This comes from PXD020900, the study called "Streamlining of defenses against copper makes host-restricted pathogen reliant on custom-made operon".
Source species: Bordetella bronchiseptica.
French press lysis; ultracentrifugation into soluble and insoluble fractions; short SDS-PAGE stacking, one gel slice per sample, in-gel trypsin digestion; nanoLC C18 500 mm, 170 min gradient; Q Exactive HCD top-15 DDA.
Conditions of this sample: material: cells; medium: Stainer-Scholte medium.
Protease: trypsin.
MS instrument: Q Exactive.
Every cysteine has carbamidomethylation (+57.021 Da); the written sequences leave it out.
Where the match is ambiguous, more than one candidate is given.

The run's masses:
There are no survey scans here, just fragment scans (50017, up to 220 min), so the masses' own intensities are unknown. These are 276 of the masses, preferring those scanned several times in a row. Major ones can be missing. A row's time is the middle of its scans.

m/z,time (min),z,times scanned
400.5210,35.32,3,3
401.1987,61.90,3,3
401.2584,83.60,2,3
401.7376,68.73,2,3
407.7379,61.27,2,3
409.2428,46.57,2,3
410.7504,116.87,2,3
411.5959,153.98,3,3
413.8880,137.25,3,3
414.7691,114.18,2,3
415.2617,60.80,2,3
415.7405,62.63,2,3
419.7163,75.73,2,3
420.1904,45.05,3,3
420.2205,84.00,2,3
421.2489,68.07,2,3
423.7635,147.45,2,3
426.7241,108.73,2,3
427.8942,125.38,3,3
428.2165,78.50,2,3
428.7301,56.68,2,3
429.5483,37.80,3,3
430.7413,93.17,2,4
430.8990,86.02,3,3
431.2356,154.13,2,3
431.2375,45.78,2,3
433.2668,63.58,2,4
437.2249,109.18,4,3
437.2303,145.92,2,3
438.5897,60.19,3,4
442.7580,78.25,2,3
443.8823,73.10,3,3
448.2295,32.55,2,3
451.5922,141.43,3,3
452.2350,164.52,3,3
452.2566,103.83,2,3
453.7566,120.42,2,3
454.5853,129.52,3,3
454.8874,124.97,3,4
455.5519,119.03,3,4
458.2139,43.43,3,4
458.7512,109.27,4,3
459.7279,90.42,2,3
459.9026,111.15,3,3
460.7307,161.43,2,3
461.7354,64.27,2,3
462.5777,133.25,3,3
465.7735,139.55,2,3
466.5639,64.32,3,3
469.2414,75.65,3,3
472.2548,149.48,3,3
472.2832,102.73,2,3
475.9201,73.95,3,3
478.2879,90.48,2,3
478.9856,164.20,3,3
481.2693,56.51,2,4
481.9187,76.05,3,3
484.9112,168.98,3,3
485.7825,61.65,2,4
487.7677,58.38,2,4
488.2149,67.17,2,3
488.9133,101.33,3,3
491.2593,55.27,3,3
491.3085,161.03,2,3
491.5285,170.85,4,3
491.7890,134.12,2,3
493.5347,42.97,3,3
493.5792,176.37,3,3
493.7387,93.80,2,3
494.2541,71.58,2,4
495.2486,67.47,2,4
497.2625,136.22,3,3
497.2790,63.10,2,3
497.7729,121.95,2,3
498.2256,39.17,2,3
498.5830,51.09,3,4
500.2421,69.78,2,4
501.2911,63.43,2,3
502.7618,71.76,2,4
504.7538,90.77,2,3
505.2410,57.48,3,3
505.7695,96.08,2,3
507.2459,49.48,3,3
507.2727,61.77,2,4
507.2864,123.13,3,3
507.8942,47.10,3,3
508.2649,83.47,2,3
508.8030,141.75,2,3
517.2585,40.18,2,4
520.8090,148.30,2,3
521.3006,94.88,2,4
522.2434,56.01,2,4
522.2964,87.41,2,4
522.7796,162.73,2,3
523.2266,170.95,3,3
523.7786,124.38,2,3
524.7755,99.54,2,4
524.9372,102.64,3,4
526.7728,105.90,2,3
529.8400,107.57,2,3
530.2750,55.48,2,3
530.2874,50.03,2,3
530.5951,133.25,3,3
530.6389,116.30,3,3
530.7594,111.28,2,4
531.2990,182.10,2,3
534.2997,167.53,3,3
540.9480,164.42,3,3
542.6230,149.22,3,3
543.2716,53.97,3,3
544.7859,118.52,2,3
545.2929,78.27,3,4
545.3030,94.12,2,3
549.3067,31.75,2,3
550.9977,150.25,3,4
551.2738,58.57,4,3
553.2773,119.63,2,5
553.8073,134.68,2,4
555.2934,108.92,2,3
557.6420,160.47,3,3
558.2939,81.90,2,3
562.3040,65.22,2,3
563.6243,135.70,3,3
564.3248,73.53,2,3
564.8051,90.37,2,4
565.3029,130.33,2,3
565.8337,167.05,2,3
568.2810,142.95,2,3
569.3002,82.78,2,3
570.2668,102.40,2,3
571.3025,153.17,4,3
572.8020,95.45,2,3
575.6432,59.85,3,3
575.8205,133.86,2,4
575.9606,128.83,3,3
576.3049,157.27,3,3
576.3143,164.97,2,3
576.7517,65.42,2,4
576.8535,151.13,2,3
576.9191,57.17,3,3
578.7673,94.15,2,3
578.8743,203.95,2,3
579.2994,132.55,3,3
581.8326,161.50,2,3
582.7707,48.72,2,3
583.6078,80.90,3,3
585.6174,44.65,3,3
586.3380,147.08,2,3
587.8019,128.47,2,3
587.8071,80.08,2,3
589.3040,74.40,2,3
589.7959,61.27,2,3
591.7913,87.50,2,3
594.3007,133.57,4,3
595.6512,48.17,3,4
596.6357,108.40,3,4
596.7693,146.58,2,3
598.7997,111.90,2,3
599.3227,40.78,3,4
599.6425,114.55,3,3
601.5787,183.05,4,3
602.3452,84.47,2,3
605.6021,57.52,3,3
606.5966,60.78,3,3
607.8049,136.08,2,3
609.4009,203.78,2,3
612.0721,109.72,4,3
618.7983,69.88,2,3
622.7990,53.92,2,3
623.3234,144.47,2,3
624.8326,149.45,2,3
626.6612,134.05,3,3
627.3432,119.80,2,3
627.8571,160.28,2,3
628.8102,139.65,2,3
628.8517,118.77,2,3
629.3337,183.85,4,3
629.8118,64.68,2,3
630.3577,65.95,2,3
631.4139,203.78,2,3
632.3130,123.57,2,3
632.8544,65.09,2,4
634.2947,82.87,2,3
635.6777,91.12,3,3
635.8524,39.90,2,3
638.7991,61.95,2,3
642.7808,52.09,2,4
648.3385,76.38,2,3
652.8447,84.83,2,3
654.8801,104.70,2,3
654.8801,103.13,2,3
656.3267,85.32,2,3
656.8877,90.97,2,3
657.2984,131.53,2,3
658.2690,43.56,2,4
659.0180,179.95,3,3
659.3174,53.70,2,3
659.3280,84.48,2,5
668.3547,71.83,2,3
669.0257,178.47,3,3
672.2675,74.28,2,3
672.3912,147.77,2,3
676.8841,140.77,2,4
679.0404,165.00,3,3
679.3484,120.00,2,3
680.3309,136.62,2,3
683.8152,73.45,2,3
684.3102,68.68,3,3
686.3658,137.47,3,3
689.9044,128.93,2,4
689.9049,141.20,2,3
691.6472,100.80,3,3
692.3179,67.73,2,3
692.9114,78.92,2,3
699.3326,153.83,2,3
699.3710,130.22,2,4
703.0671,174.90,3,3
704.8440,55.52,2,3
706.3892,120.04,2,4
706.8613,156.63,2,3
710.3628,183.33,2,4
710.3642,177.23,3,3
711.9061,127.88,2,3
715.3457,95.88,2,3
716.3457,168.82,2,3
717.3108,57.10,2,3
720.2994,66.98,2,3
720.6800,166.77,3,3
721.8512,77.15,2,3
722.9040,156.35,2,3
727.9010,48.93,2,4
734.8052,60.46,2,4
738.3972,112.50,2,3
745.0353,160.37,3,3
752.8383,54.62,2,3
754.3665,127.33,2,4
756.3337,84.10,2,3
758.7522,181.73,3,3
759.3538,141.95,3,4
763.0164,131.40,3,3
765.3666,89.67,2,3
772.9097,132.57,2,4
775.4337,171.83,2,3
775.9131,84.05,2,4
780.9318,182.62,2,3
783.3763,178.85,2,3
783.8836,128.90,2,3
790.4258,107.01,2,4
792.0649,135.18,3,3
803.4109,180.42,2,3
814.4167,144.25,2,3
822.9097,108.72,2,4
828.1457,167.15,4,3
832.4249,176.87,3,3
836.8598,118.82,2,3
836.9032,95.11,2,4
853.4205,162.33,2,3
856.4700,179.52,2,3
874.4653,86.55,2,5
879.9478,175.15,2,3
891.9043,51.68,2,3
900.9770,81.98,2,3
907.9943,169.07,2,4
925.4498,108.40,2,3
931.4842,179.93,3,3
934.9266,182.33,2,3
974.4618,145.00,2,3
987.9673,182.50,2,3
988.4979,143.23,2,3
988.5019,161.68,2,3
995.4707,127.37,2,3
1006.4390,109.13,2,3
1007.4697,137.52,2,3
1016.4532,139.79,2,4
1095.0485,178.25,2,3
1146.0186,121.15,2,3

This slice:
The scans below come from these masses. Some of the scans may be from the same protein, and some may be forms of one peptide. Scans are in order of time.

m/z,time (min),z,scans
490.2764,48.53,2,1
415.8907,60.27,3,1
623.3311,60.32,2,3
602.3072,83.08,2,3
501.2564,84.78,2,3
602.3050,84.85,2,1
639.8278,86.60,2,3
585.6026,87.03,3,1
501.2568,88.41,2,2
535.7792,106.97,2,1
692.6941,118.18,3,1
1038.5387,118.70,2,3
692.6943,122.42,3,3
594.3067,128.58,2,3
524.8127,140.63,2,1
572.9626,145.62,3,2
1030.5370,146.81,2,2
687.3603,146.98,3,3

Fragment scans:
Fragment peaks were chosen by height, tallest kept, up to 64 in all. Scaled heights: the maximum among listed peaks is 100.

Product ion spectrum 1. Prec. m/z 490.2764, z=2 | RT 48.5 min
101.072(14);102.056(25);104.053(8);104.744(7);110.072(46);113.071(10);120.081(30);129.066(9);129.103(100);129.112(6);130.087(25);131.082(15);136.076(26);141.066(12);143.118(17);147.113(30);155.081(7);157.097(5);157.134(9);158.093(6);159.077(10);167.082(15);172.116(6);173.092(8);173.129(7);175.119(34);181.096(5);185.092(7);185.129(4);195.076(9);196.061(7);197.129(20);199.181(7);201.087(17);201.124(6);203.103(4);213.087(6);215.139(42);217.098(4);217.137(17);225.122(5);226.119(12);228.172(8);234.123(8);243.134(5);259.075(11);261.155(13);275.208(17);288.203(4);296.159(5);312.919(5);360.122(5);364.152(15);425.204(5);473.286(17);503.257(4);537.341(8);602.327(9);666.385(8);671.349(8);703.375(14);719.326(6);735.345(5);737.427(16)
Matches:
1. ELAEYVKK [0.99]
Source protein: Tripartite tricarboxylate transporter family receptor (L490_3794, A0ABR4RB56)
Assigned peaks: a_1+ = 102.06, y_1-H2O+ = 129.10, y_1-NH3+ = 130.09, imm. Y = 136.08, y_1+ = 147.11, a_2+ = 215.14, b_2-H2O+ = 225.12, b_2+ = 243.13, y_2+ = 275.21, b_3-H2O+ = 296.16, internal AEY = 364.15, b_4-H2O+ = 425.20, y_4+ = 537.34, y_5+ = 666.39, y_6+ = 737.43

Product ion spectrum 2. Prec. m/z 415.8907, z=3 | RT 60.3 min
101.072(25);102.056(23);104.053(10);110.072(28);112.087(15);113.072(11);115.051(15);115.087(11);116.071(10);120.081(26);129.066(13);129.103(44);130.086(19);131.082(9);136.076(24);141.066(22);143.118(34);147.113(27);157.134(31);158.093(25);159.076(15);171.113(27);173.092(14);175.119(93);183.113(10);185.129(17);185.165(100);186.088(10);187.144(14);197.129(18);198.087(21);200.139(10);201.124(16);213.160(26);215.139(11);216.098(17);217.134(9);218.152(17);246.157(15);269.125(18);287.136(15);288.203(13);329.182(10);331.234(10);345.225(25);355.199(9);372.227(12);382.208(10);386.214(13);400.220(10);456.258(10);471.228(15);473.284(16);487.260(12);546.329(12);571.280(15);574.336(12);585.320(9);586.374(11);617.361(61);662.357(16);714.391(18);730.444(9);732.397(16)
Matches:
1. GGAGGTIGTTQVAR [0.99]
Source protein: Tripartite tricarboxylate transporter family receptor (L490_3794, A0ABR4RB56)
Assigned peaks: imm. Q = 101.07, imm. R-NH3 = 112.09, b_2+ = 115.05, a_3+ = 158.09, y_1+ = 175.12, b_3+ = 186.09, internal GGT-H2O = 198.09, internal GGT = 216.10, y_2+ = 246.16, internal AGGT = 287.14, internal TQV = 329.18, y_3+ = 345.23, internal TQVA = 400.22, y_4-NH3+ = 456.26, y_4+ = 473.28, b_8+ = 571.28, y_5+ = 574.34, y_7-H2O+ = 714.39, y_7+ = 732.40
Probable second peptide in the scan: VLAGSALAK (2+), giving y_1+ = 147.11, b_2+ = 213.16, y_2+ = 218.15, y_3+ = 331.23, y_6+ = 546.33, y_7+ = 617.36, y_8+ = 730.44

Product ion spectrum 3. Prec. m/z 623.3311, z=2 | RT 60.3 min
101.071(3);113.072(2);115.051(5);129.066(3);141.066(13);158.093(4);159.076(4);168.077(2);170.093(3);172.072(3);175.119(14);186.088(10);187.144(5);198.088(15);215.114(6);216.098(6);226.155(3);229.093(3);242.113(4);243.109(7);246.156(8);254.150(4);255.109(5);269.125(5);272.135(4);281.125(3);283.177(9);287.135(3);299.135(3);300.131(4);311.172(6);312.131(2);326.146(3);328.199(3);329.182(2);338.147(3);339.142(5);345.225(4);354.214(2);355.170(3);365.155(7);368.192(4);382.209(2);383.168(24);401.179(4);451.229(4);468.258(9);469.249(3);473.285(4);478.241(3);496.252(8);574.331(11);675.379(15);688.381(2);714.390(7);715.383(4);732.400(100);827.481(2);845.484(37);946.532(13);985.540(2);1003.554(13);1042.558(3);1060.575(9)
The same neutral mass as scan 2, at another charge and at about the same time. Recurring here: that scan's b_2+, b_3+, y_1+, y_2+, y_3+, y_4+, y_5+ and y_7+.
Matches:
1. GGAGGTIGTTQVAR [0.99]
Source protein: Tripartite tricarboxylate transporter family receptor (L490_3794, A0ABR4RB56)
Assigned peaks: imm. Q = 101.07, b_2+ = 115.05, internal GA = 129.07, internal GT-H2O = 141.07, a_3+ = 158.09, internal GT = 159.08, b_3-H2O+ = 168.08, y_1+ = 175.12, b_3+ = 186.09, internal GGT-H2O = 198.09, a_4+ = 215.11, internal GGT = 216.10, b_4+ = 243.11, y_2+ = 246.16, a_5+ = 272.14, internal AGGT = 287.14, b_5+ = 300.13, internal TQV-H2O = 311.17, y_3-NH3+ = 328.20, internal TQV = 329.18, y_3+ = 345.23, b_6-H2O+ = 383.17, b_6+ = 401.18, y_4+ = 473.29, b_7-H2O+ = 496.25, y_5+ = 574.33, y_6+ = 675.38, y_7-H2O+ = 714.39, y_7+ = 732.40, y_8-H2O+ = 827.48, y_8+ = 845.48, y_9+ = 946.53, y_10-H2O+ = 985.54, y_10+ = 1003.55, y_11-H2O+ = 1042.56, y_11+ = 1060.58

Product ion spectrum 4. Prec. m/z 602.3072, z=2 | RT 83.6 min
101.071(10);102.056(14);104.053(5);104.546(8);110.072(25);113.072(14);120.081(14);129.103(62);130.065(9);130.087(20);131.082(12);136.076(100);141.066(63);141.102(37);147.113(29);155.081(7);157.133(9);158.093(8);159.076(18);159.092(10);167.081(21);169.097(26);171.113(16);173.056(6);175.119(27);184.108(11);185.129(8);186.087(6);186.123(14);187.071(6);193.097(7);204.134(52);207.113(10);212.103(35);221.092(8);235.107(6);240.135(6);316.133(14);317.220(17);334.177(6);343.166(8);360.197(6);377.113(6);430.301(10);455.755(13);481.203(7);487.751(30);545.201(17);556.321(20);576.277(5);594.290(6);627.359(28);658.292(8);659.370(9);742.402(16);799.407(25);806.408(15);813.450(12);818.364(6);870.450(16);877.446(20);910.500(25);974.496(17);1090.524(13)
Matches:
1. GTAPAM[Oxidation]NDLLGK [0.99]
Source protein: Tripartite tricarboxylate transporter family receptor (L490_3794, A0ABR4RB56)
Assigned peaks: imm. M = 104.05, y_1-H2O+ = 129.10, y_1-NH3+ = 130.09, a_2+ = 131.08, b_2-H2O+ = 141.07, y_1+ = 147.11, b_2+ = 159.08, y_2-H2O+ = 186.12, y_2+ = 204.13, b_3-H2O+ = 212.10, internal APA = 240.14, internal PAM[Oxidation] = 316.13, y_3+ = 317.22, internal M[Oxidation]ND = 377.11, y_4+ = 430.30, y_9-CH4SO++ = 455.76, y_9++ = 487.75, internal PAM[Oxidation]ND = 545.20, y_6+ = 659.37, y_7+ = 806.41, y_8-CH4SO+ = 813.45, y_8+ = 877.45, y_9-CH4SO+ = 910.50, y_9+ = 974.50

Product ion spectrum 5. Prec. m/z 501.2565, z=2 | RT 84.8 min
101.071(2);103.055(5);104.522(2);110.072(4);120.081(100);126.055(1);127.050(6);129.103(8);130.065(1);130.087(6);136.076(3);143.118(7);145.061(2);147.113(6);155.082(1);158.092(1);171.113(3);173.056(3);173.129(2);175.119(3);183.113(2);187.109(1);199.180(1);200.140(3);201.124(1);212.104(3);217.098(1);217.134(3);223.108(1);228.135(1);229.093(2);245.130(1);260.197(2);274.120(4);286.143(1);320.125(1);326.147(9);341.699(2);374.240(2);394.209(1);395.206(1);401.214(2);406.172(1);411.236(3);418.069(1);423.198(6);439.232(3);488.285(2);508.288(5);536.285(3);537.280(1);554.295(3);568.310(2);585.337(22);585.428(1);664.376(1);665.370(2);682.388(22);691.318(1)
Matches:
1. GDFPPNNIK [0.99]
Source protein: Tripartite tricarboxylate transporter family receptor (L490_3794, A0ABR4RB56)
Assigned peaks: imm. F = 120.08, y_1-H2O+ = 129.10, y_1-NH3+ = 130.09, a_2+ = 145.06, y_1+ = 147.11, b_2+ = 173.06, internal NI-CO = 200.14, internal PN = 212.10, internal FP-CO = 217.13, internal NI = 228.14, internal NN = 229.09, internal FP = 245.13, y_2+ = 260.20, b_3+ = 320.13, internal PNN = 326.15, y_6++ = 341.70, y_3+ = 374.24, internal PPNN = 423.20, internal PNNI = 439.23, y_4+ = 488.29, internal PPNNI = 536.29, y_5-NH3+ = 568.31, y_5+ = 585.34, y_6-NH3+ = 665.37, y_6+ = 682.39

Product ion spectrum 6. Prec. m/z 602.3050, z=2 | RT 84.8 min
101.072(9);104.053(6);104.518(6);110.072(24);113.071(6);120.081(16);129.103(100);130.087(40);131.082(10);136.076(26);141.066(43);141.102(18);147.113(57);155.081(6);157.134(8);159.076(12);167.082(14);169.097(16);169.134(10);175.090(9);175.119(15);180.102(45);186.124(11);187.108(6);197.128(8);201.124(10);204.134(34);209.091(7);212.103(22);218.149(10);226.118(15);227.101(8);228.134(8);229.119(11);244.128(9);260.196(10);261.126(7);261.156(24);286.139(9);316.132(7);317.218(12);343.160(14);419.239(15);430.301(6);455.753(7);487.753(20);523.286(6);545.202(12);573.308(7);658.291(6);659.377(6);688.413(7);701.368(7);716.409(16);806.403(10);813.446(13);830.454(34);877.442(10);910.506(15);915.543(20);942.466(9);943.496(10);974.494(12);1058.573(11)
Same precursor as scan 4. Recurring here: that scan's y_2+, y_3+, y_4+, y_6+, y_7+, y_8+, y_9+ and y_9++.
Matches:
1. GTAPAM[Oxidation]NDLLGK [0.99]
Source protein: Tripartite tricarboxylate transporter family receptor (L490_3794, A0ABR4RB56)
Assigned peaks: imm. M = 104.05, y_1-H2O+ = 129.10, y_1-NH3+ = 130.09, a_2+ = 131.08, b_2-H2O+ = 141.07, y_1+ = 147.11, b_2+ = 159.08, y_2-H2O+ = 186.12, y_2-NH3+ = 187.11, y_2+ = 204.13, b_3-H2O+ = 212.10, internal PAM[Oxidation] = 316.13, y_3+ = 317.22, internal NDL = 343.16, y_4+ = 430.30, y_9-CH4SO++ = 455.75, y_9++ = 487.75, internal PAM[Oxidation]ND = 545.20, internal PAM[Oxidation]NDL = 658.29, y_6+ = 659.38, y_7+ = 806.40, y_8-CH4SO+ = 813.45, y_8+ = 877.44, y_9+ = 974.49

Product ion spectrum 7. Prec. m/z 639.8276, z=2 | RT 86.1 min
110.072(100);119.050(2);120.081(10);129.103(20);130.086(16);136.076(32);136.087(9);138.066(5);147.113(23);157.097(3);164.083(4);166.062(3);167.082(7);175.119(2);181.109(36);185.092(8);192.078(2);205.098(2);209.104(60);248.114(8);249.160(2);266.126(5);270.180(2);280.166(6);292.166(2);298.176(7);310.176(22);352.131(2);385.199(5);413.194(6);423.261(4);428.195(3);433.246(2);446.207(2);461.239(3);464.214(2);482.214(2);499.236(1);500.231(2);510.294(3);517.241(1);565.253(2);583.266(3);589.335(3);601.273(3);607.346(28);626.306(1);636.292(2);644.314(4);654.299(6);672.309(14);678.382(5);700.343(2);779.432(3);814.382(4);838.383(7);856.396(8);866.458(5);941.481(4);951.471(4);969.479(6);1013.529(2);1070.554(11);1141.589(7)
Matches:
1. HAGFSTAPSLYK [0.99]
Source protein: Tripartite tricarboxylate transporter family receptor (L490_3794, A0ABR4RB56)
Assigned peaks: imm. H = 110.07, imm. F = 120.08, y_1-H2O+ = 129.10, y_1-NH3+ = 130.09, imm. Y = 136.08, y_1+ = 147.11, internal PS-CO = 157.10, internal PS-H2O = 167.08, a_2+ = 181.11, internal PS = 185.09, internal GF = 205.10, b_2+ = 209.10, b_3-H2O+ = 248.11, b_3+ = 266.13, internal PSL-H2O = 280.17, y_2-H2O+ = 292.17, internal PSL = 298.18, y_2+ = 310.18, a_4+ = 385.20, b_4+ = 413.19, y_3+ = 423.26, internal PSLY = 461.24, b_5-H2O+ = 482.21, y_4+ = 510.29, b_6-H2O+ = 583.27, y_5-H2O+ = 589.34, b_6+ = 601.27, y_5+ = 607.35, a_7+ = 644.31, b_7-H2O+ = 654.30, b_7+ = 672.31, y_6+ = 678.38, y_7+ = 779.43, b_9-H2O+ = 838.38, b_9+ = 856.40, y_8+ = 866.46, a_10+ = 941.48, b_10-H2O+ = 951.47, b_10+ = 969.48, y_9+ = 1013.53, y_10+ = 1070.55, y_11+ = 1141.59

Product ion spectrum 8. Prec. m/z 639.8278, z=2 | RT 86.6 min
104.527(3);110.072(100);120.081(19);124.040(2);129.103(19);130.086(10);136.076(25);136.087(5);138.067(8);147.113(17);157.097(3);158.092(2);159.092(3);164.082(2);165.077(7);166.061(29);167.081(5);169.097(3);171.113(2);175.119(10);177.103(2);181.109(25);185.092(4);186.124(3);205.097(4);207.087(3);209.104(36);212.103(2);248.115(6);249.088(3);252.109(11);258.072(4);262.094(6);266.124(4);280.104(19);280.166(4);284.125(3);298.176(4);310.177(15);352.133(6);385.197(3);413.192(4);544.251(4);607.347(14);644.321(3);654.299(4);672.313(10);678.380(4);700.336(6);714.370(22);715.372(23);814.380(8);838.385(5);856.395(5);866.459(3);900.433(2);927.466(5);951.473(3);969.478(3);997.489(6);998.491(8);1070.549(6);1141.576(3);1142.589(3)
The same precursor as scan 7. Shared peaks include scan 7's b_10+, y_1+, y_2+, y_5+, y_6+, y_8+, y_10+ and y_11+.
Matches:
1. HAGFSTAPSLYK [0.99]
Source protein: Tripartite tricarboxylate transporter family receptor (L490_3794, A0ABR4RB56)
Assigned peaks: imm. H = 110.07, imm. F = 120.08, y_1-H2O+ = 129.10, y_1-NH3+ = 130.09, imm. Y = 136.08, y_1+ = 147.11, internal PS-CO = 157.10, internal PS-H2O = 167.08, internal AP = 169.10, internal GF-CO = 177.10, a_2+ = 181.11, internal PS = 185.09, internal GF = 205.10, b_2+ = 209.10, b_3-H2O+ = 248.12, b_3+ = 266.12, internal PSL-H2O = 280.17, internal PSL = 298.18, y_2+ = 310.18, a_4+ = 385.20, b_4+ = 413.19, y_5+ = 607.35, b_7-H2O+ = 654.30, b_7+ = 672.31, y_6+ = 678.38, b_9-H2O+ = 838.39, b_9+ = 856.40, y_8+ = 866.46, b_10-H2O+ = 951.47, b_10+ = 969.48, y_10+ = 1070.55, y_11+ = 1141.58, y_11+ isotope = 1142.59

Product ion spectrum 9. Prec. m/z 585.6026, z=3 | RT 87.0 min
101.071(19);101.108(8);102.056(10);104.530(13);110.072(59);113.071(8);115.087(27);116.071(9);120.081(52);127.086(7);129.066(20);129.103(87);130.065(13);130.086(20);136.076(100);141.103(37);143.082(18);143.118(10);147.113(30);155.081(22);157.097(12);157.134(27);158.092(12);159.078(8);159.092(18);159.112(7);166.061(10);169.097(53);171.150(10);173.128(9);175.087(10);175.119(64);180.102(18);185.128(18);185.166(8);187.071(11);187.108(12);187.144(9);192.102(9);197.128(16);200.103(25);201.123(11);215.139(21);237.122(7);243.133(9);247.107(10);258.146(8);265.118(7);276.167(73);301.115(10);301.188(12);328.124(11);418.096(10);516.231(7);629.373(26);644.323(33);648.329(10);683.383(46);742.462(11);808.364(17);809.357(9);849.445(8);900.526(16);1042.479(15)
Matches:
1. AAPAIECPHCGSLDTR [0.90]
Source protein: Phenylacetate-CoA oxygenase, PaaJ subunit (paaJ, A0ABR4RAB5)
Assigned peaks: imm. E = 102.06, imm. H = 110.07, a_2+ = 115.09, b_2+ = 143.08, y_1-NH3+ = 158.09, y_1+ = 175.12, internal GSL = 258.15, y_2+ = 276.17, y_6+ = 648.33, y_7+ = 808.36, y_9+ = 1042.48
Probable second peptide in the scan: AGAAGTLGAQVVR (2+), giving b_2+ = 129.07, b_3+ = 200.10, y_6+ = 629.37, y_7+ = 742.46, y_9+ = 900.53

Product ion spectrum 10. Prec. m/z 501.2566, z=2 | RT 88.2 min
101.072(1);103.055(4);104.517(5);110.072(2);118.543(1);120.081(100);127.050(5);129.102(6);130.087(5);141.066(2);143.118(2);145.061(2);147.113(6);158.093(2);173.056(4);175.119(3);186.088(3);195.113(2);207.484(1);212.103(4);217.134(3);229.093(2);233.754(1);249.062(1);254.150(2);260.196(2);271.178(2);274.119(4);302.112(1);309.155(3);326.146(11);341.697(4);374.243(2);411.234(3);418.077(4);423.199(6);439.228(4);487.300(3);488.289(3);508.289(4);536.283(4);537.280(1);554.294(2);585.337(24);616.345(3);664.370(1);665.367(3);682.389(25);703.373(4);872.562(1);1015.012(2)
The same precursor as scan 5, but 3 min later. Recurring here: that scan's b_2+, y_1+, y_2+, y_3+, y_4+, y_5+, y_6+ and y_6++.
Matches:
1. GDFPPNNIK [0.99]
Source protein: Tripartite tricarboxylate transporter family receptor (L490_3794, A0ABR4RB56)
Assigned peaks: imm. F = 120.08, y_1-H2O+ = 129.10, y_1-NH3+ = 130.09, a_2+ = 145.06, y_1+ = 147.11, b_2+ = 173.06, internal PP = 195.11, internal PN = 212.10, internal NN = 229.09, y_2+ = 260.20, b_3-H2O+ = 302.11, internal PPN = 309.16, internal PNN = 326.15, y_6++ = 341.70, y_3+ = 374.24, internal PPNN = 423.20, internal PNNI = 439.23, y_4+ = 488.29, internal PPNNI = 536.28, y_5+ = 585.34, y_6-NH3+ = 665.37, y_6+ = 682.39

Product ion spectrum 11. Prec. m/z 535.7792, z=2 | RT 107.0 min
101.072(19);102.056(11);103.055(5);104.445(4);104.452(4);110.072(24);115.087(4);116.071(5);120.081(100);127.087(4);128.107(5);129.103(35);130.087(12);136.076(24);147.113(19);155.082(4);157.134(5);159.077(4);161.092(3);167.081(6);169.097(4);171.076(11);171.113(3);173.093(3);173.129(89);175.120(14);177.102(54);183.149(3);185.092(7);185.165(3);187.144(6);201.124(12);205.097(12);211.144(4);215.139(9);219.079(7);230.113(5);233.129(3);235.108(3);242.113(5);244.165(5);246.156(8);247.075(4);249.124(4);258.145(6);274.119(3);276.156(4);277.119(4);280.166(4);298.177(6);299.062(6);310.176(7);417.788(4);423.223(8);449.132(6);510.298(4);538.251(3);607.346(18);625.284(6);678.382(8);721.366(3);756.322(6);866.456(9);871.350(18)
Against scan 7, this peptide measures about 208.10 Da lighter. Recurring here: scan 7's y_1+, y_2+, y_4+, y_5+, y_6+ and y_8+. Moved by the same mass: that scan's b_4+ to 205.10 (b_2+ here).
Matches:
1. GFSTAPSLYK [0.99]
Source protein: Tripartite tricarboxylate transporter family receptor (L490_3794, A0ABR4RB56)
Assigned peaks: imm. F = 120.08, y_1-H2O+ = 129.10, y_1-NH3+ = 130.09, imm. Y = 136.08, y_1+ = 147.11, a_2+ = 177.10, b_2+ = 205.10, b_3-H2O+ = 274.12, internal PSL-H2O = 280.17, internal PSL = 298.18, y_2+ = 310.18, y_4+ = 510.30, y_5+ = 607.35, y_6+ = 678.38, y_8+ = 866.46

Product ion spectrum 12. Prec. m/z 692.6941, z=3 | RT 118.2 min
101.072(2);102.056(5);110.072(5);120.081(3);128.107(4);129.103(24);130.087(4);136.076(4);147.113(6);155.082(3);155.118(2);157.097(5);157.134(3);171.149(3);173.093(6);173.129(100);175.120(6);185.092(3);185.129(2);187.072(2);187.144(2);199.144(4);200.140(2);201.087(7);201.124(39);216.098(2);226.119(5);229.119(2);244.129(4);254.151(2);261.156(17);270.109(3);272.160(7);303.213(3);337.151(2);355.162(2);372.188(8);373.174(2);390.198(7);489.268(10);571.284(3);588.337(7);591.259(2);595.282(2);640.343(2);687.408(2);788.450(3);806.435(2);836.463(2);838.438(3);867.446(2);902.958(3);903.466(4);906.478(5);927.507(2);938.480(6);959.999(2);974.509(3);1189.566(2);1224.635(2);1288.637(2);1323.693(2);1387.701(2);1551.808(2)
Matches:
1. SLAESM[Oxidation]RPTLGETVVVENK [0.99]
Source protein: Tripartite tricarboxylate transporter family receptor (L490_3794, A0ABR4RB56)
Assigned peaks: imm. E = 102.06, y_1-H2O+ = 129.10, y_1-NH3+ = 130.09, y_1+ = 147.11, internal LA-CO = 157.13, internal VV-CO = 171.15, internal AE-CO = 173.09, a_2+ = 173.13, internal LA = 185.13, internal GE = 187.07, internal VV = 199.14, internal AE = 201.09, b_2+ = 201.12, internal VE = 229.12, y_2-NH3+ = 244.13, b_3-H2O+ = 254.15, y_2+ = 261.16, b_3+ = 272.16, y_3-H2O+ = 372.19, y_3-NH3+ = 373.17, y_3+ = 390.20, y_4+ = 489.27, b_11-H2O++ = 571.28, y_5+ = 588.34, y_6+ = 687.41, y_7+ = 788.45, y_15-CH4SO++ = 806.44, y_15++ = 838.44, y_16++ = 902.96, y_16++ isotope = 903.47, y_17-CH4SO++ = 906.48, y_17++ = 938.48, y_9+ = 974.51

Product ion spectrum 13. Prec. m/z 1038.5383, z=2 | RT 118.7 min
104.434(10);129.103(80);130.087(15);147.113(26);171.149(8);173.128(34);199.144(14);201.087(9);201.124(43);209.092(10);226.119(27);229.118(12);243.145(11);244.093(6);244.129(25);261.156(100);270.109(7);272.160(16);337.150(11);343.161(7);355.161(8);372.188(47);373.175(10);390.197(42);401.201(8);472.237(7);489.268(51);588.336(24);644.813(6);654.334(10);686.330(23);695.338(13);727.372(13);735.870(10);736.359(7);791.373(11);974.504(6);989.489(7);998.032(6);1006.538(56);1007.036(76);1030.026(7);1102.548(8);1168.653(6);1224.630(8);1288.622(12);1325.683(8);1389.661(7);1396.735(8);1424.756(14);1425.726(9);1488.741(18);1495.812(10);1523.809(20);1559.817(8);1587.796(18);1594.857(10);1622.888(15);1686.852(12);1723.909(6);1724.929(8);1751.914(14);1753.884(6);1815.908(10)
The same neutral mass as scan 12, at another charge. The peaks in common include that scan's b_2+, b_3+, y_1+, y_2+, y_3+, y_4+, y_5+ and y_9+.
Matches:
1. SLAESM[Oxidation]RPTLGETVVVENK [0.99]
Source protein: Tripartite tricarboxylate transporter family receptor (L490_3794, A0ABR4RB56)
Assigned peaks: y_1-H2O+ = 129.10, y_1-NH3+ = 130.09, y_1+ = 147.11, internal VV-CO = 171.15, a_2+ = 173.13, internal VV = 199.14, internal AE = 201.09, b_2+ = 201.12, internal VE = 229.12, y_2-H2O+ = 243.15, internal EN = 244.09, y_2-NH3+ = 244.13, y_2+ = 261.16, b_3+ = 272.16, internal VEN = 343.16, y_3-H2O+ = 372.19, y_3-NH3+ = 373.18, y_3+ = 390.20, b_4+ = 401.20, y_4-NH3+ = 472.24, y_4+ = 489.27, y_5+ = 588.34, b_12++ = 644.81, b_13-H2O++ = 686.33, b_13++ = 695.34, b_7-CH4SO+ = 727.37, b_14-H2O++ = 735.87, b_14-NH3++ = 736.36, b_7+ = 791.37, y_9+ = 974.50, b_9+ = 989.49, p-CH4SO++ = 1006.54, p-CH4SO++ isotope = 1007.04, p-NH3++ = 1030.03, b_10+ = 1102.55, b_12+ = 1288.62, b_13+ = 1389.66, y_13-NH3+ = 1424.76, b_14+ = 1488.74, b_15-CH4SO+ = 1523.81, a_15+ = 1559.82, b_15+ = 1587.80, b_16+ = 1686.85, b_17-CH4SO+ = 1751.91, b_17+ = 1815.91

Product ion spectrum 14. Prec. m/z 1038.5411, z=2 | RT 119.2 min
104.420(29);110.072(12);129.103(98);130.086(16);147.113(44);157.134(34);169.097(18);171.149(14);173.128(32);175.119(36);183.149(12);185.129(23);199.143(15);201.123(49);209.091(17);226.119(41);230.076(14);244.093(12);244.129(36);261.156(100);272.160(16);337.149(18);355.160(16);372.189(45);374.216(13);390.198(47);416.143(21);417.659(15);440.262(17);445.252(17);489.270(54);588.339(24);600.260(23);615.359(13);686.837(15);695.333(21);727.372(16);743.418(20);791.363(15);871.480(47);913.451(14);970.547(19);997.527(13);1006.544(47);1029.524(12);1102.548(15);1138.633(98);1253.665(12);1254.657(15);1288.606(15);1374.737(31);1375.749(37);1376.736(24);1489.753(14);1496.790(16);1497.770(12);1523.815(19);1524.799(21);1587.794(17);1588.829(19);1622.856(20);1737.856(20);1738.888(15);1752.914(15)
The same precursor as scan 13. Shared peaks include that scan's b_12+, b_13++, b_15+, y_1+, y_2+, y_3+, y_4+ and y_5+.
Matches:
1. SLAESM[Oxidation]RPTLGETVVVENK [0.99]
Source protein: Tripartite tricarboxylate transporter family receptor (L490_3794, A0ABR4RB56)
Assigned peaks: y_1-H2O+ = 129.10, y_1-NH3+ = 130.09, y_1+ = 147.11, a_2+ = 173.13, b_2+ = 201.12, y_2-NH3+ = 244.13, y_2+ = 261.16, b_3+ = 272.16, y_3-H2O+ = 372.19, y_3+ = 390.20, y_4+ = 489.27, y_5+ = 588.34, b_13-NH3++ = 686.84, b_13++ = 695.33, b_7-CH4SO+ = 727.37, b_7+ = 791.36, p-H2O++ = 1029.52, b_10+ = 1102.55, b_12+ = 1288.61, b_15+ = 1587.79, y_14+ = 1588.83

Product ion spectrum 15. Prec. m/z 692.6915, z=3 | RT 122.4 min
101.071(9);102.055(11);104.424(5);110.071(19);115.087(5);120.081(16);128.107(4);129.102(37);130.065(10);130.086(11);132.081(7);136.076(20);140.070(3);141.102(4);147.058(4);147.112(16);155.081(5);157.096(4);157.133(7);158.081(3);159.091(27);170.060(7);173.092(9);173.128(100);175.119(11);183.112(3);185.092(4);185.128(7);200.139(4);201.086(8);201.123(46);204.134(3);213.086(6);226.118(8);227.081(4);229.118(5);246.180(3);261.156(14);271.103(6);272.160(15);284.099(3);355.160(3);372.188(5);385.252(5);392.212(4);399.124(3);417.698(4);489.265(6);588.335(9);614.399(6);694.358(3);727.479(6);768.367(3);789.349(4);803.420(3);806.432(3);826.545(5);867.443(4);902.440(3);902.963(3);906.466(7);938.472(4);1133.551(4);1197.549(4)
The same precursor as scan 12, but 4 min later. Shared peaks include that scan's b_2+, b_3+, y_1+, y_2+, y_4+, y_5+, y_16++ and y_17++.
Matches:
1. SLAESM[Oxidation]RPTLGETVVVENK [0.90]
Source protein: Tripartite tricarboxylate transporter family receptor (L490_3794, A0ABR4RB56)
Assigned peaks: imm. E = 102.06, y_1-H2O+ = 129.10, y_1-NH3+ = 130.09, y_1+ = 147.11, a_2+ = 173.13, b_2-H2O+ = 183.11, b_2+ = 201.12, y_2+ = 261.16, b_3+ = 272.16, y_3-H2O+ = 372.19, y_4+ = 489.27, y_5+ = 588.34, y_16++ = 902.96, y_17++ = 938.47
Probable second peptide in the scan: ETTEANRPTATPPQSSSALVITKPLR (4+), giving y_1+ = 175.12, y_3+ = 385.25, y_5+ = 614.40, y_6+ = 727.48, y_7+ = 826.55

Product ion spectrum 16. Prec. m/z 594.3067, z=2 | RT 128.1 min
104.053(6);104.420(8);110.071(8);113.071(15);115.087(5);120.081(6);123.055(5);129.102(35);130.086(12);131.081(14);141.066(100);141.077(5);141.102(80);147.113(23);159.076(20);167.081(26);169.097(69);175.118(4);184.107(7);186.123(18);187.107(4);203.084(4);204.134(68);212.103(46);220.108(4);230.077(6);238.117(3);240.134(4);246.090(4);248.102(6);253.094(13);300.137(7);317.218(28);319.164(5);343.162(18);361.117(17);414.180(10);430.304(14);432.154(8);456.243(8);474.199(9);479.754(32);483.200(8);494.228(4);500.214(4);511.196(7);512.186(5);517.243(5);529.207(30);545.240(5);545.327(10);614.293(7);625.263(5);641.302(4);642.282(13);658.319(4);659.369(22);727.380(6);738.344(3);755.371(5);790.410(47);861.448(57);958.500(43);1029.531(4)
Against scan 6, this peptide measures about 16.00 Da lighter. The peaks in common include scan 6's b_2+, y_1+, y_2+, y_3+, y_4+ and y_6+. Shifted by that mass, divided by the ion's charge: scan 6's y_7+ to 790.41, y_8+ to 861.45, y_9+ to 958.50, y_9++ to 479.75.
Matches:
1. GTAPAMNDLLGK [0.99]
Source protein: Tripartite tricarboxylate transporter family receptor (L490_3794, A0ABR4RB56)
Assigned peaks: imm. M = 104.05, y_1-H2O+ = 129.10, y_1-NH3+ = 130.09, a_2+ = 131.08, b_2-H2O+ = 141.07, internal AP-CO = 141.10, y_1+ = 147.11, b_2+ = 159.08, internal AP = 169.10, y_2-H2O+ = 186.12, y_2-NH3+ = 187.11, internal AM = 203.08, y_2+ = 204.13, b_3-H2O+ = 212.10, internal ND = 230.08, internal APA = 240.13, internal MN = 246.09, internal PAM = 300.14, y_3+ = 317.22, internal NDL = 343.16, internal MND = 361.12, internal PAMN = 414.18, y_4+ = 430.30, internal AMND = 432.15, internal NDLL = 456.24, internal MNDL = 474.20, y_9++ = 479.75, internal PAMND = 529.21, y_5+ = 545.33, y_6+ = 659.37, y_7+ = 790.41, y_8+ = 861.45, y_9+ = 958.50, y_10+ = 1029.53

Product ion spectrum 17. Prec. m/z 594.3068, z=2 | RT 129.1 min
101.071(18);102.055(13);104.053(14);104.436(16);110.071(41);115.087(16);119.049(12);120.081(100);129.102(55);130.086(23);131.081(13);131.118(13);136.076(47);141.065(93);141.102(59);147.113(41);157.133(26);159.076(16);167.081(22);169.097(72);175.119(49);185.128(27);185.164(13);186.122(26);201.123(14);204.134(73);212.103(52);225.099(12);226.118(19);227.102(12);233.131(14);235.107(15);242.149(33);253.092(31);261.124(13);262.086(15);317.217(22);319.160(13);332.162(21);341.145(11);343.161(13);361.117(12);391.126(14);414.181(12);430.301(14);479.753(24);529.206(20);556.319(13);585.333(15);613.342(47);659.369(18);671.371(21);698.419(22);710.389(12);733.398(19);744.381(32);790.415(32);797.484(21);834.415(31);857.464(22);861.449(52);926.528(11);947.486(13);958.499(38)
Same precursor as scan 16. Recurring here: that scan's y_2+, y_3+, y_4+, y_6+, y_7+, y_8+, y_9+ and y_9++.
Matches:
1. GTAPAMNDLLGK [0.99]
Source protein: Tripartite tricarboxylate transporter family receptor (L490_3794, A0ABR4RB56)
Assigned peaks: imm. M = 104.05, y_1-H2O+ = 129.10, y_1-NH3+ = 130.09, a_2+ = 131.08, b_2-H2O+ = 141.07, y_1+ = 147.11, b_2+ = 159.08, y_2-H2O+ = 186.12, y_2+ = 204.13, b_3-H2O+ = 212.10, y_3+ = 317.22, internal NDL = 343.16, internal MND = 361.12, internal PAMN = 414.18, y_4+ = 430.30, y_9++ = 479.75, internal PAMND = 529.21, y_6+ = 659.37, y_7+ = 790.42, y_8+ = 861.45, y_9+ = 958.50

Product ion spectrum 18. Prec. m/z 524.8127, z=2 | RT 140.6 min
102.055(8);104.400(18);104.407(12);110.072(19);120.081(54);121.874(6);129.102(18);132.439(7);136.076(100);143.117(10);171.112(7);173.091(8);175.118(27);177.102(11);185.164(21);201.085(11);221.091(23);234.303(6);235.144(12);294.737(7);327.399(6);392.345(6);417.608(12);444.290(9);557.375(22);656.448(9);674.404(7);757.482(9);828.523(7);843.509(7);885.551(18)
Matches:
1. YGATVIGLVR [0.99]
Source protein: Pyrimidine 5'-nucleotidase (L490_4345, A0ABR4RM15)
Assigned peaks: imm. Y = 136.08, internal IG-CO = 143.12, internal IG = 171.11, internal AT = 173.09, y_1+ = 175.12, b_2+ = 221.09, y_4+ = 444.29, y_5+ = 557.38, y_6+ = 656.45, y_7+ = 757.48, y_8+ = 828.52, y_9+ = 885.55

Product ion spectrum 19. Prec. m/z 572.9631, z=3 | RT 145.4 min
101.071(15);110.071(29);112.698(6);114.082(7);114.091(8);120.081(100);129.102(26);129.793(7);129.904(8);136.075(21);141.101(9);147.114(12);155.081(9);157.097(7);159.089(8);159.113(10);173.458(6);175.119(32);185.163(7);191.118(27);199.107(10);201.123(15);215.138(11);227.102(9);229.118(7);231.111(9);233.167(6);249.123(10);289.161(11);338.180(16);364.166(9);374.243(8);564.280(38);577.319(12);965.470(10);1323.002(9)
Matches: unknown

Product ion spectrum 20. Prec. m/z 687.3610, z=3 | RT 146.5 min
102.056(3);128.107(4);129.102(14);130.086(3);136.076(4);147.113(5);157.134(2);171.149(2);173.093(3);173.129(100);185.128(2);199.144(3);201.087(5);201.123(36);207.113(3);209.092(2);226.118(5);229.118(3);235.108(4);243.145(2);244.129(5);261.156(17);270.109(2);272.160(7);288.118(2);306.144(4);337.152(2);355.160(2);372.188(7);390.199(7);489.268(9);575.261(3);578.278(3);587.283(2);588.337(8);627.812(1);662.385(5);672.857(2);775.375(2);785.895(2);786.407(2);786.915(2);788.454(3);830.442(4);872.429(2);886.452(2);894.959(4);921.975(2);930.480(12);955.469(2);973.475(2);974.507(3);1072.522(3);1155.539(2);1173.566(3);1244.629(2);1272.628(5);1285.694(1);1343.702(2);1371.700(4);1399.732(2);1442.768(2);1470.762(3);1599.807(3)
Against scan 15, the neutral mass is about 15.99 Da lighter. The peaks in common include that scan's b_2+, b_3+, y_1+, y_2+, y_4+ and y_5+. Shifted by that mass, divided by the ion's charge: that scan's y_16++ to 894.96, y_17++ to 930.48.
Matches:
1. SLAESMRPTLGETVVVENK [0.99]
Source protein: Tripartite tricarboxylate transporter family receptor (L490_3794, A0ABR4RB56)
Assigned peaks: imm. E = 102.06, y_1-H2O+ = 129.10, y_1-NH3+ = 130.09, y_1+ = 147.11, internal LA-CO = 157.13, internal VV-CO = 171.15, internal AE-CO = 173.09, a_2+ = 173.13, internal LA = 185.13, internal VV = 199.14, internal AE = 201.09, b_2+ = 201.12, internal VE = 229.12, y_2-H2O+ = 243.15, y_2-NH3+ = 244.13, y_2+ = 261.16, internal AES-H2O = 270.11, b_3+ = 272.16, internal AES = 288.12, y_3-H2O+ = 372.19, y_3+ = 390.20, y_4+ = 489.27, y_5+ = 588.34, b_12-H2O++ = 627.81, b_7+ = 775.38, b_15++ = 786.41, y_14++ = 786.92, y_7+ = 788.45, y_15++ = 830.44, b_8+ = 872.43, y_16-NH3++ = 886.45, y_16++ = 894.96, y_17-NH3++ = 921.98, y_17++ = 930.48, b_9-H2O+ = 955.47, b_9+ = 973.48, y_9+ = 974.51, a_12+ = 1244.63, b_12+ = 1272.63, y_12+ = 1285.69

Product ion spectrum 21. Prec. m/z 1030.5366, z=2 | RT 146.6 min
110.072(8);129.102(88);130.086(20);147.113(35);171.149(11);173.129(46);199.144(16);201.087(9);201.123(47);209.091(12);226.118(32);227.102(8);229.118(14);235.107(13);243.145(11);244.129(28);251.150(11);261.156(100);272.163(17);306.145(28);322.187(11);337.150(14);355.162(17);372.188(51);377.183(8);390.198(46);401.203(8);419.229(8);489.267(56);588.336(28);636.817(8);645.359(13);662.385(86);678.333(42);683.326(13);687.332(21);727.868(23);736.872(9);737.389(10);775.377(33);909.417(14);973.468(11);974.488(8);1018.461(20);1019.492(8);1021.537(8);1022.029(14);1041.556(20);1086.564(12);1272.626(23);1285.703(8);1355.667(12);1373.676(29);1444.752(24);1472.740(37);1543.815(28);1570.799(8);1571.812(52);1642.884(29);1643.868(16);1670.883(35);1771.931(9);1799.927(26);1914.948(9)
Same neutral mass as scan 20, at another charge and at about the same time. Shared peaks include scan 20's b_7+, b_12+, y_1+, y_2+, y_3+, y_4+, y_5+ and y_12+.
Matches:
1. SLAESMRPTLGETVVVENK [0.99]
Source protein: Tripartite tricarboxylate transporter family receptor (L490_3794, A0ABR4RB56)
Assigned peaks: y_1-H2O+ = 129.10, y_1-NH3+ = 130.09, y_1+ = 147.11, internal VV-CO = 171.15, a_2+ = 173.13, internal VV = 199.14, internal AE = 201.09, b_2+ = 201.12, internal VE = 229.12, y_2-H2O+ = 243.15, y_2-NH3+ = 244.13, y_2+ = 261.16, b_3+ = 272.16, y_3-H2O+ = 372.19, y_3+ = 390.20, b_4+ = 401.20, y_4+ = 489.27, y_5+ = 588.34, b_12++ = 636.82, b_13-H2O++ = 678.33, b_14-H2O++ = 727.87, b_14++ = 736.87, b_7+ = 775.38, p-H2O++ = 1021.54, p-NH3++ = 1022.03, b_10+ = 1086.56, b_12+ = 1272.63, y_12+ = 1285.70, b_13-H2O+ = 1355.67, b_13+ = 1373.68, a_14+ = 1444.75, b_14+ = 1472.74, a_15+ = 1543.82, b_15+ = 1571.81, a_16+ = 1642.88, b_16+ = 1670.88, a_17+ = 1771.93, b_17+ = 1799.93

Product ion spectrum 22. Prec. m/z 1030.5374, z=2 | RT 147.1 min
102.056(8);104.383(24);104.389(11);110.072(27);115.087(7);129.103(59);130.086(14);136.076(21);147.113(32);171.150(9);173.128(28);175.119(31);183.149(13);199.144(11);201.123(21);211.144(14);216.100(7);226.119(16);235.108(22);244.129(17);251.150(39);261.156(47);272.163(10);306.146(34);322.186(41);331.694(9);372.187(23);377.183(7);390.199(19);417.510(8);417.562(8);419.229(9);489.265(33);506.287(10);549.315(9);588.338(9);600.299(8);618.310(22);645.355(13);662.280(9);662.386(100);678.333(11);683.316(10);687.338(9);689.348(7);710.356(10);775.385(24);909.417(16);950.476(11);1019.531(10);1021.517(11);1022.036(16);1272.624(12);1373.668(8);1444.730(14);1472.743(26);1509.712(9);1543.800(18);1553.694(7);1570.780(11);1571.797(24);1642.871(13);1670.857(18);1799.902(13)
Same neutral mass as scan 20, in a different charge state. The peaks in common include that scan's b_3+, b_7+, b_12+, y_1+, y_2+, y_3+, y_4+ and y_5+.
Matches:
1. SLAESMRPTLGETVVVENK [0.99]
Source protein: Tripartite tricarboxylate transporter family receptor (L490_3794, A0ABR4RB56)
Assigned peaks: imm. E = 102.06, y_1-H2O+ = 129.10, y_1-NH3+ = 130.09, y_1+ = 147.11, a_2+ = 173.13, b_2+ = 201.12, y_2-NH3+ = 244.13, y_2+ = 261.16, b_3+ = 272.16, y_3-H2O+ = 372.19, y_3+ = 390.20, y_4+ = 489.27, y_5+ = 588.34, b_13-H2O++ = 678.33, b_13++ = 687.34, b_7+ = 775.39, p-H2O++ = 1021.52, p-NH3++ = 1022.04, b_12+ = 1272.62, b_13+ = 1373.67, b_14+ = 1472.74, b_15+ = 1571.80, y_15-NH3+ = 1642.87, b_16+ = 1670.86, b_17+ = 1799.90

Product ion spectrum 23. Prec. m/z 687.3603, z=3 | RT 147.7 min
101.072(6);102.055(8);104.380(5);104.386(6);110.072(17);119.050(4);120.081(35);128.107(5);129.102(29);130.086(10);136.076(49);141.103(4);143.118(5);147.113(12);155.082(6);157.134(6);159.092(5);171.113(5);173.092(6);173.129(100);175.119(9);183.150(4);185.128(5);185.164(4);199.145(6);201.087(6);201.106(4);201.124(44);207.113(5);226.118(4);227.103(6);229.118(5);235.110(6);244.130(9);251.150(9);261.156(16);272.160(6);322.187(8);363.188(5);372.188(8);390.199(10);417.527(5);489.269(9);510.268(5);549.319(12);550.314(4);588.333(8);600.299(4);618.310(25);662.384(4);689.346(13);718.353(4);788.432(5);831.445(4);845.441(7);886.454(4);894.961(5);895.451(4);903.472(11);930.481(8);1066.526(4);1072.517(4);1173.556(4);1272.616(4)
Same neutral mass as scan 21, at another charge. Recurring here: that scan's b_2+, b_3+, b_12+, y_1+, y_2+, y_3+, y_4+ and y_5+.
Matches:
1. SLAESMRPTLGETVVVENK [0.90]
Source protein: Tripartite tricarboxylate transporter family receptor (L490_3794, A0ABR4RB56)
Assigned peaks: imm. E = 102.06, y_1-H2O+ = 129.10, y_1-NH3+ = 130.09, y_1+ = 147.11, a_2+ = 173.13, b_2+ = 201.12, y_2-NH3+ = 244.13, y_2+ = 261.16, b_3+ = 272.16, y_3-H2O+ = 372.19, y_3+ = 390.20, y_4+ = 489.27, y_5+ = 588.33, y_16-NH3++ = 886.45, y_16++ = 894.96, y_17++ = 930.48, b_12+ = 1272.62

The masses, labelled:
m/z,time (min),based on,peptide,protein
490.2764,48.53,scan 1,ELAEYVKK,Tripartite tricarboxylate transporter family receptor (A0ABR4RB56)
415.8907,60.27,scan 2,GGAGGTIGTTQVAR,Tripartite tricarboxylate transporter family receptor (A0ABR4RB56)
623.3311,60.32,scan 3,GGAGGTIGTTQVAR,Tripartite tricarboxylate transporter family receptor (A0ABR4RB56)
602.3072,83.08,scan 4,GTAPAM[Oxidation]NDLLGK,Tripartite tricarboxylate transporter family receptor (A0ABR4RB56)
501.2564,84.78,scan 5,GDFPPNNIK,Tripartite tricarboxylate transporter family receptor (A0ABR4RB56)
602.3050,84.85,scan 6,GTAPAM[Oxidation]NDLLGK,Tripartite tricarboxylate transporter family receptor (A0ABR4RB56)
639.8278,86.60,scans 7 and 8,HAGFSTAPSLYK,Tripartite tricarboxylate transporter family receptor (A0ABR4RB56)
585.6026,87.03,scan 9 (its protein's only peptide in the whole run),AAPAIECPHCGSLDTR,paaJ (rests on one peptide)
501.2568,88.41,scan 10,GDFPPNNIK,Tripartite tricarboxylate transporter family receptor (A0ABR4RB56)
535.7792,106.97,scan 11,GFSTAPSLYK,Tripartite tricarboxylate transporter family receptor (A0ABR4RB56)
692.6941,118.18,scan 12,SLAESM[Oxidation]RPTLGETVVVENK,Tripartite tricarboxylate transporter family receptor (A0ABR4RB56)
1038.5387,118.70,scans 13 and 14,SLAESM[Oxidation]RPTLGETVVVENK,Tripartite tricarboxylate transporter family receptor (A0ABR4RB56)
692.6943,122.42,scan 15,SLAESM[Oxidation]RPTLGETVVVENK,Tripartite tricarboxylate transporter family receptor (A0ABR4RB56)
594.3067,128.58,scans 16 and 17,GTAPAMNDLLGK,Tripartite tricarboxylate transporter family receptor (A0ABR4RB56)
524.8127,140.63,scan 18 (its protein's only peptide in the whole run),YGATVIGLVR,Pyrimidine 5'-nucleotidase (A0ABR4RM15) (rests on one peptide)
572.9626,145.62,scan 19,no label,-
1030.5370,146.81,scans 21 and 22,SLAESMRPTLGETVVVENK,Tripartite tricarboxylate transporter family receptor (A0ABR4RB56)
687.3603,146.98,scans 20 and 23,SLAESMRPTLGETVVVENK,Tripartite tricarboxylate transporter family receptor (A0ABR4RB56)

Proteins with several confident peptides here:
- Scans 1, 2, 3, 4, 5, 6, 7, 8, 10, 11, 12, 13, 14, 15, 16, 17, 20, 21, 22 and 23: 7 peptides of Tripartite tricarboxylate transporter family receptor (L490_3794, A0ABR4RB56). These scans cover residues 50-82, 94-105, 132-148 and 186-197 of its 325 residues.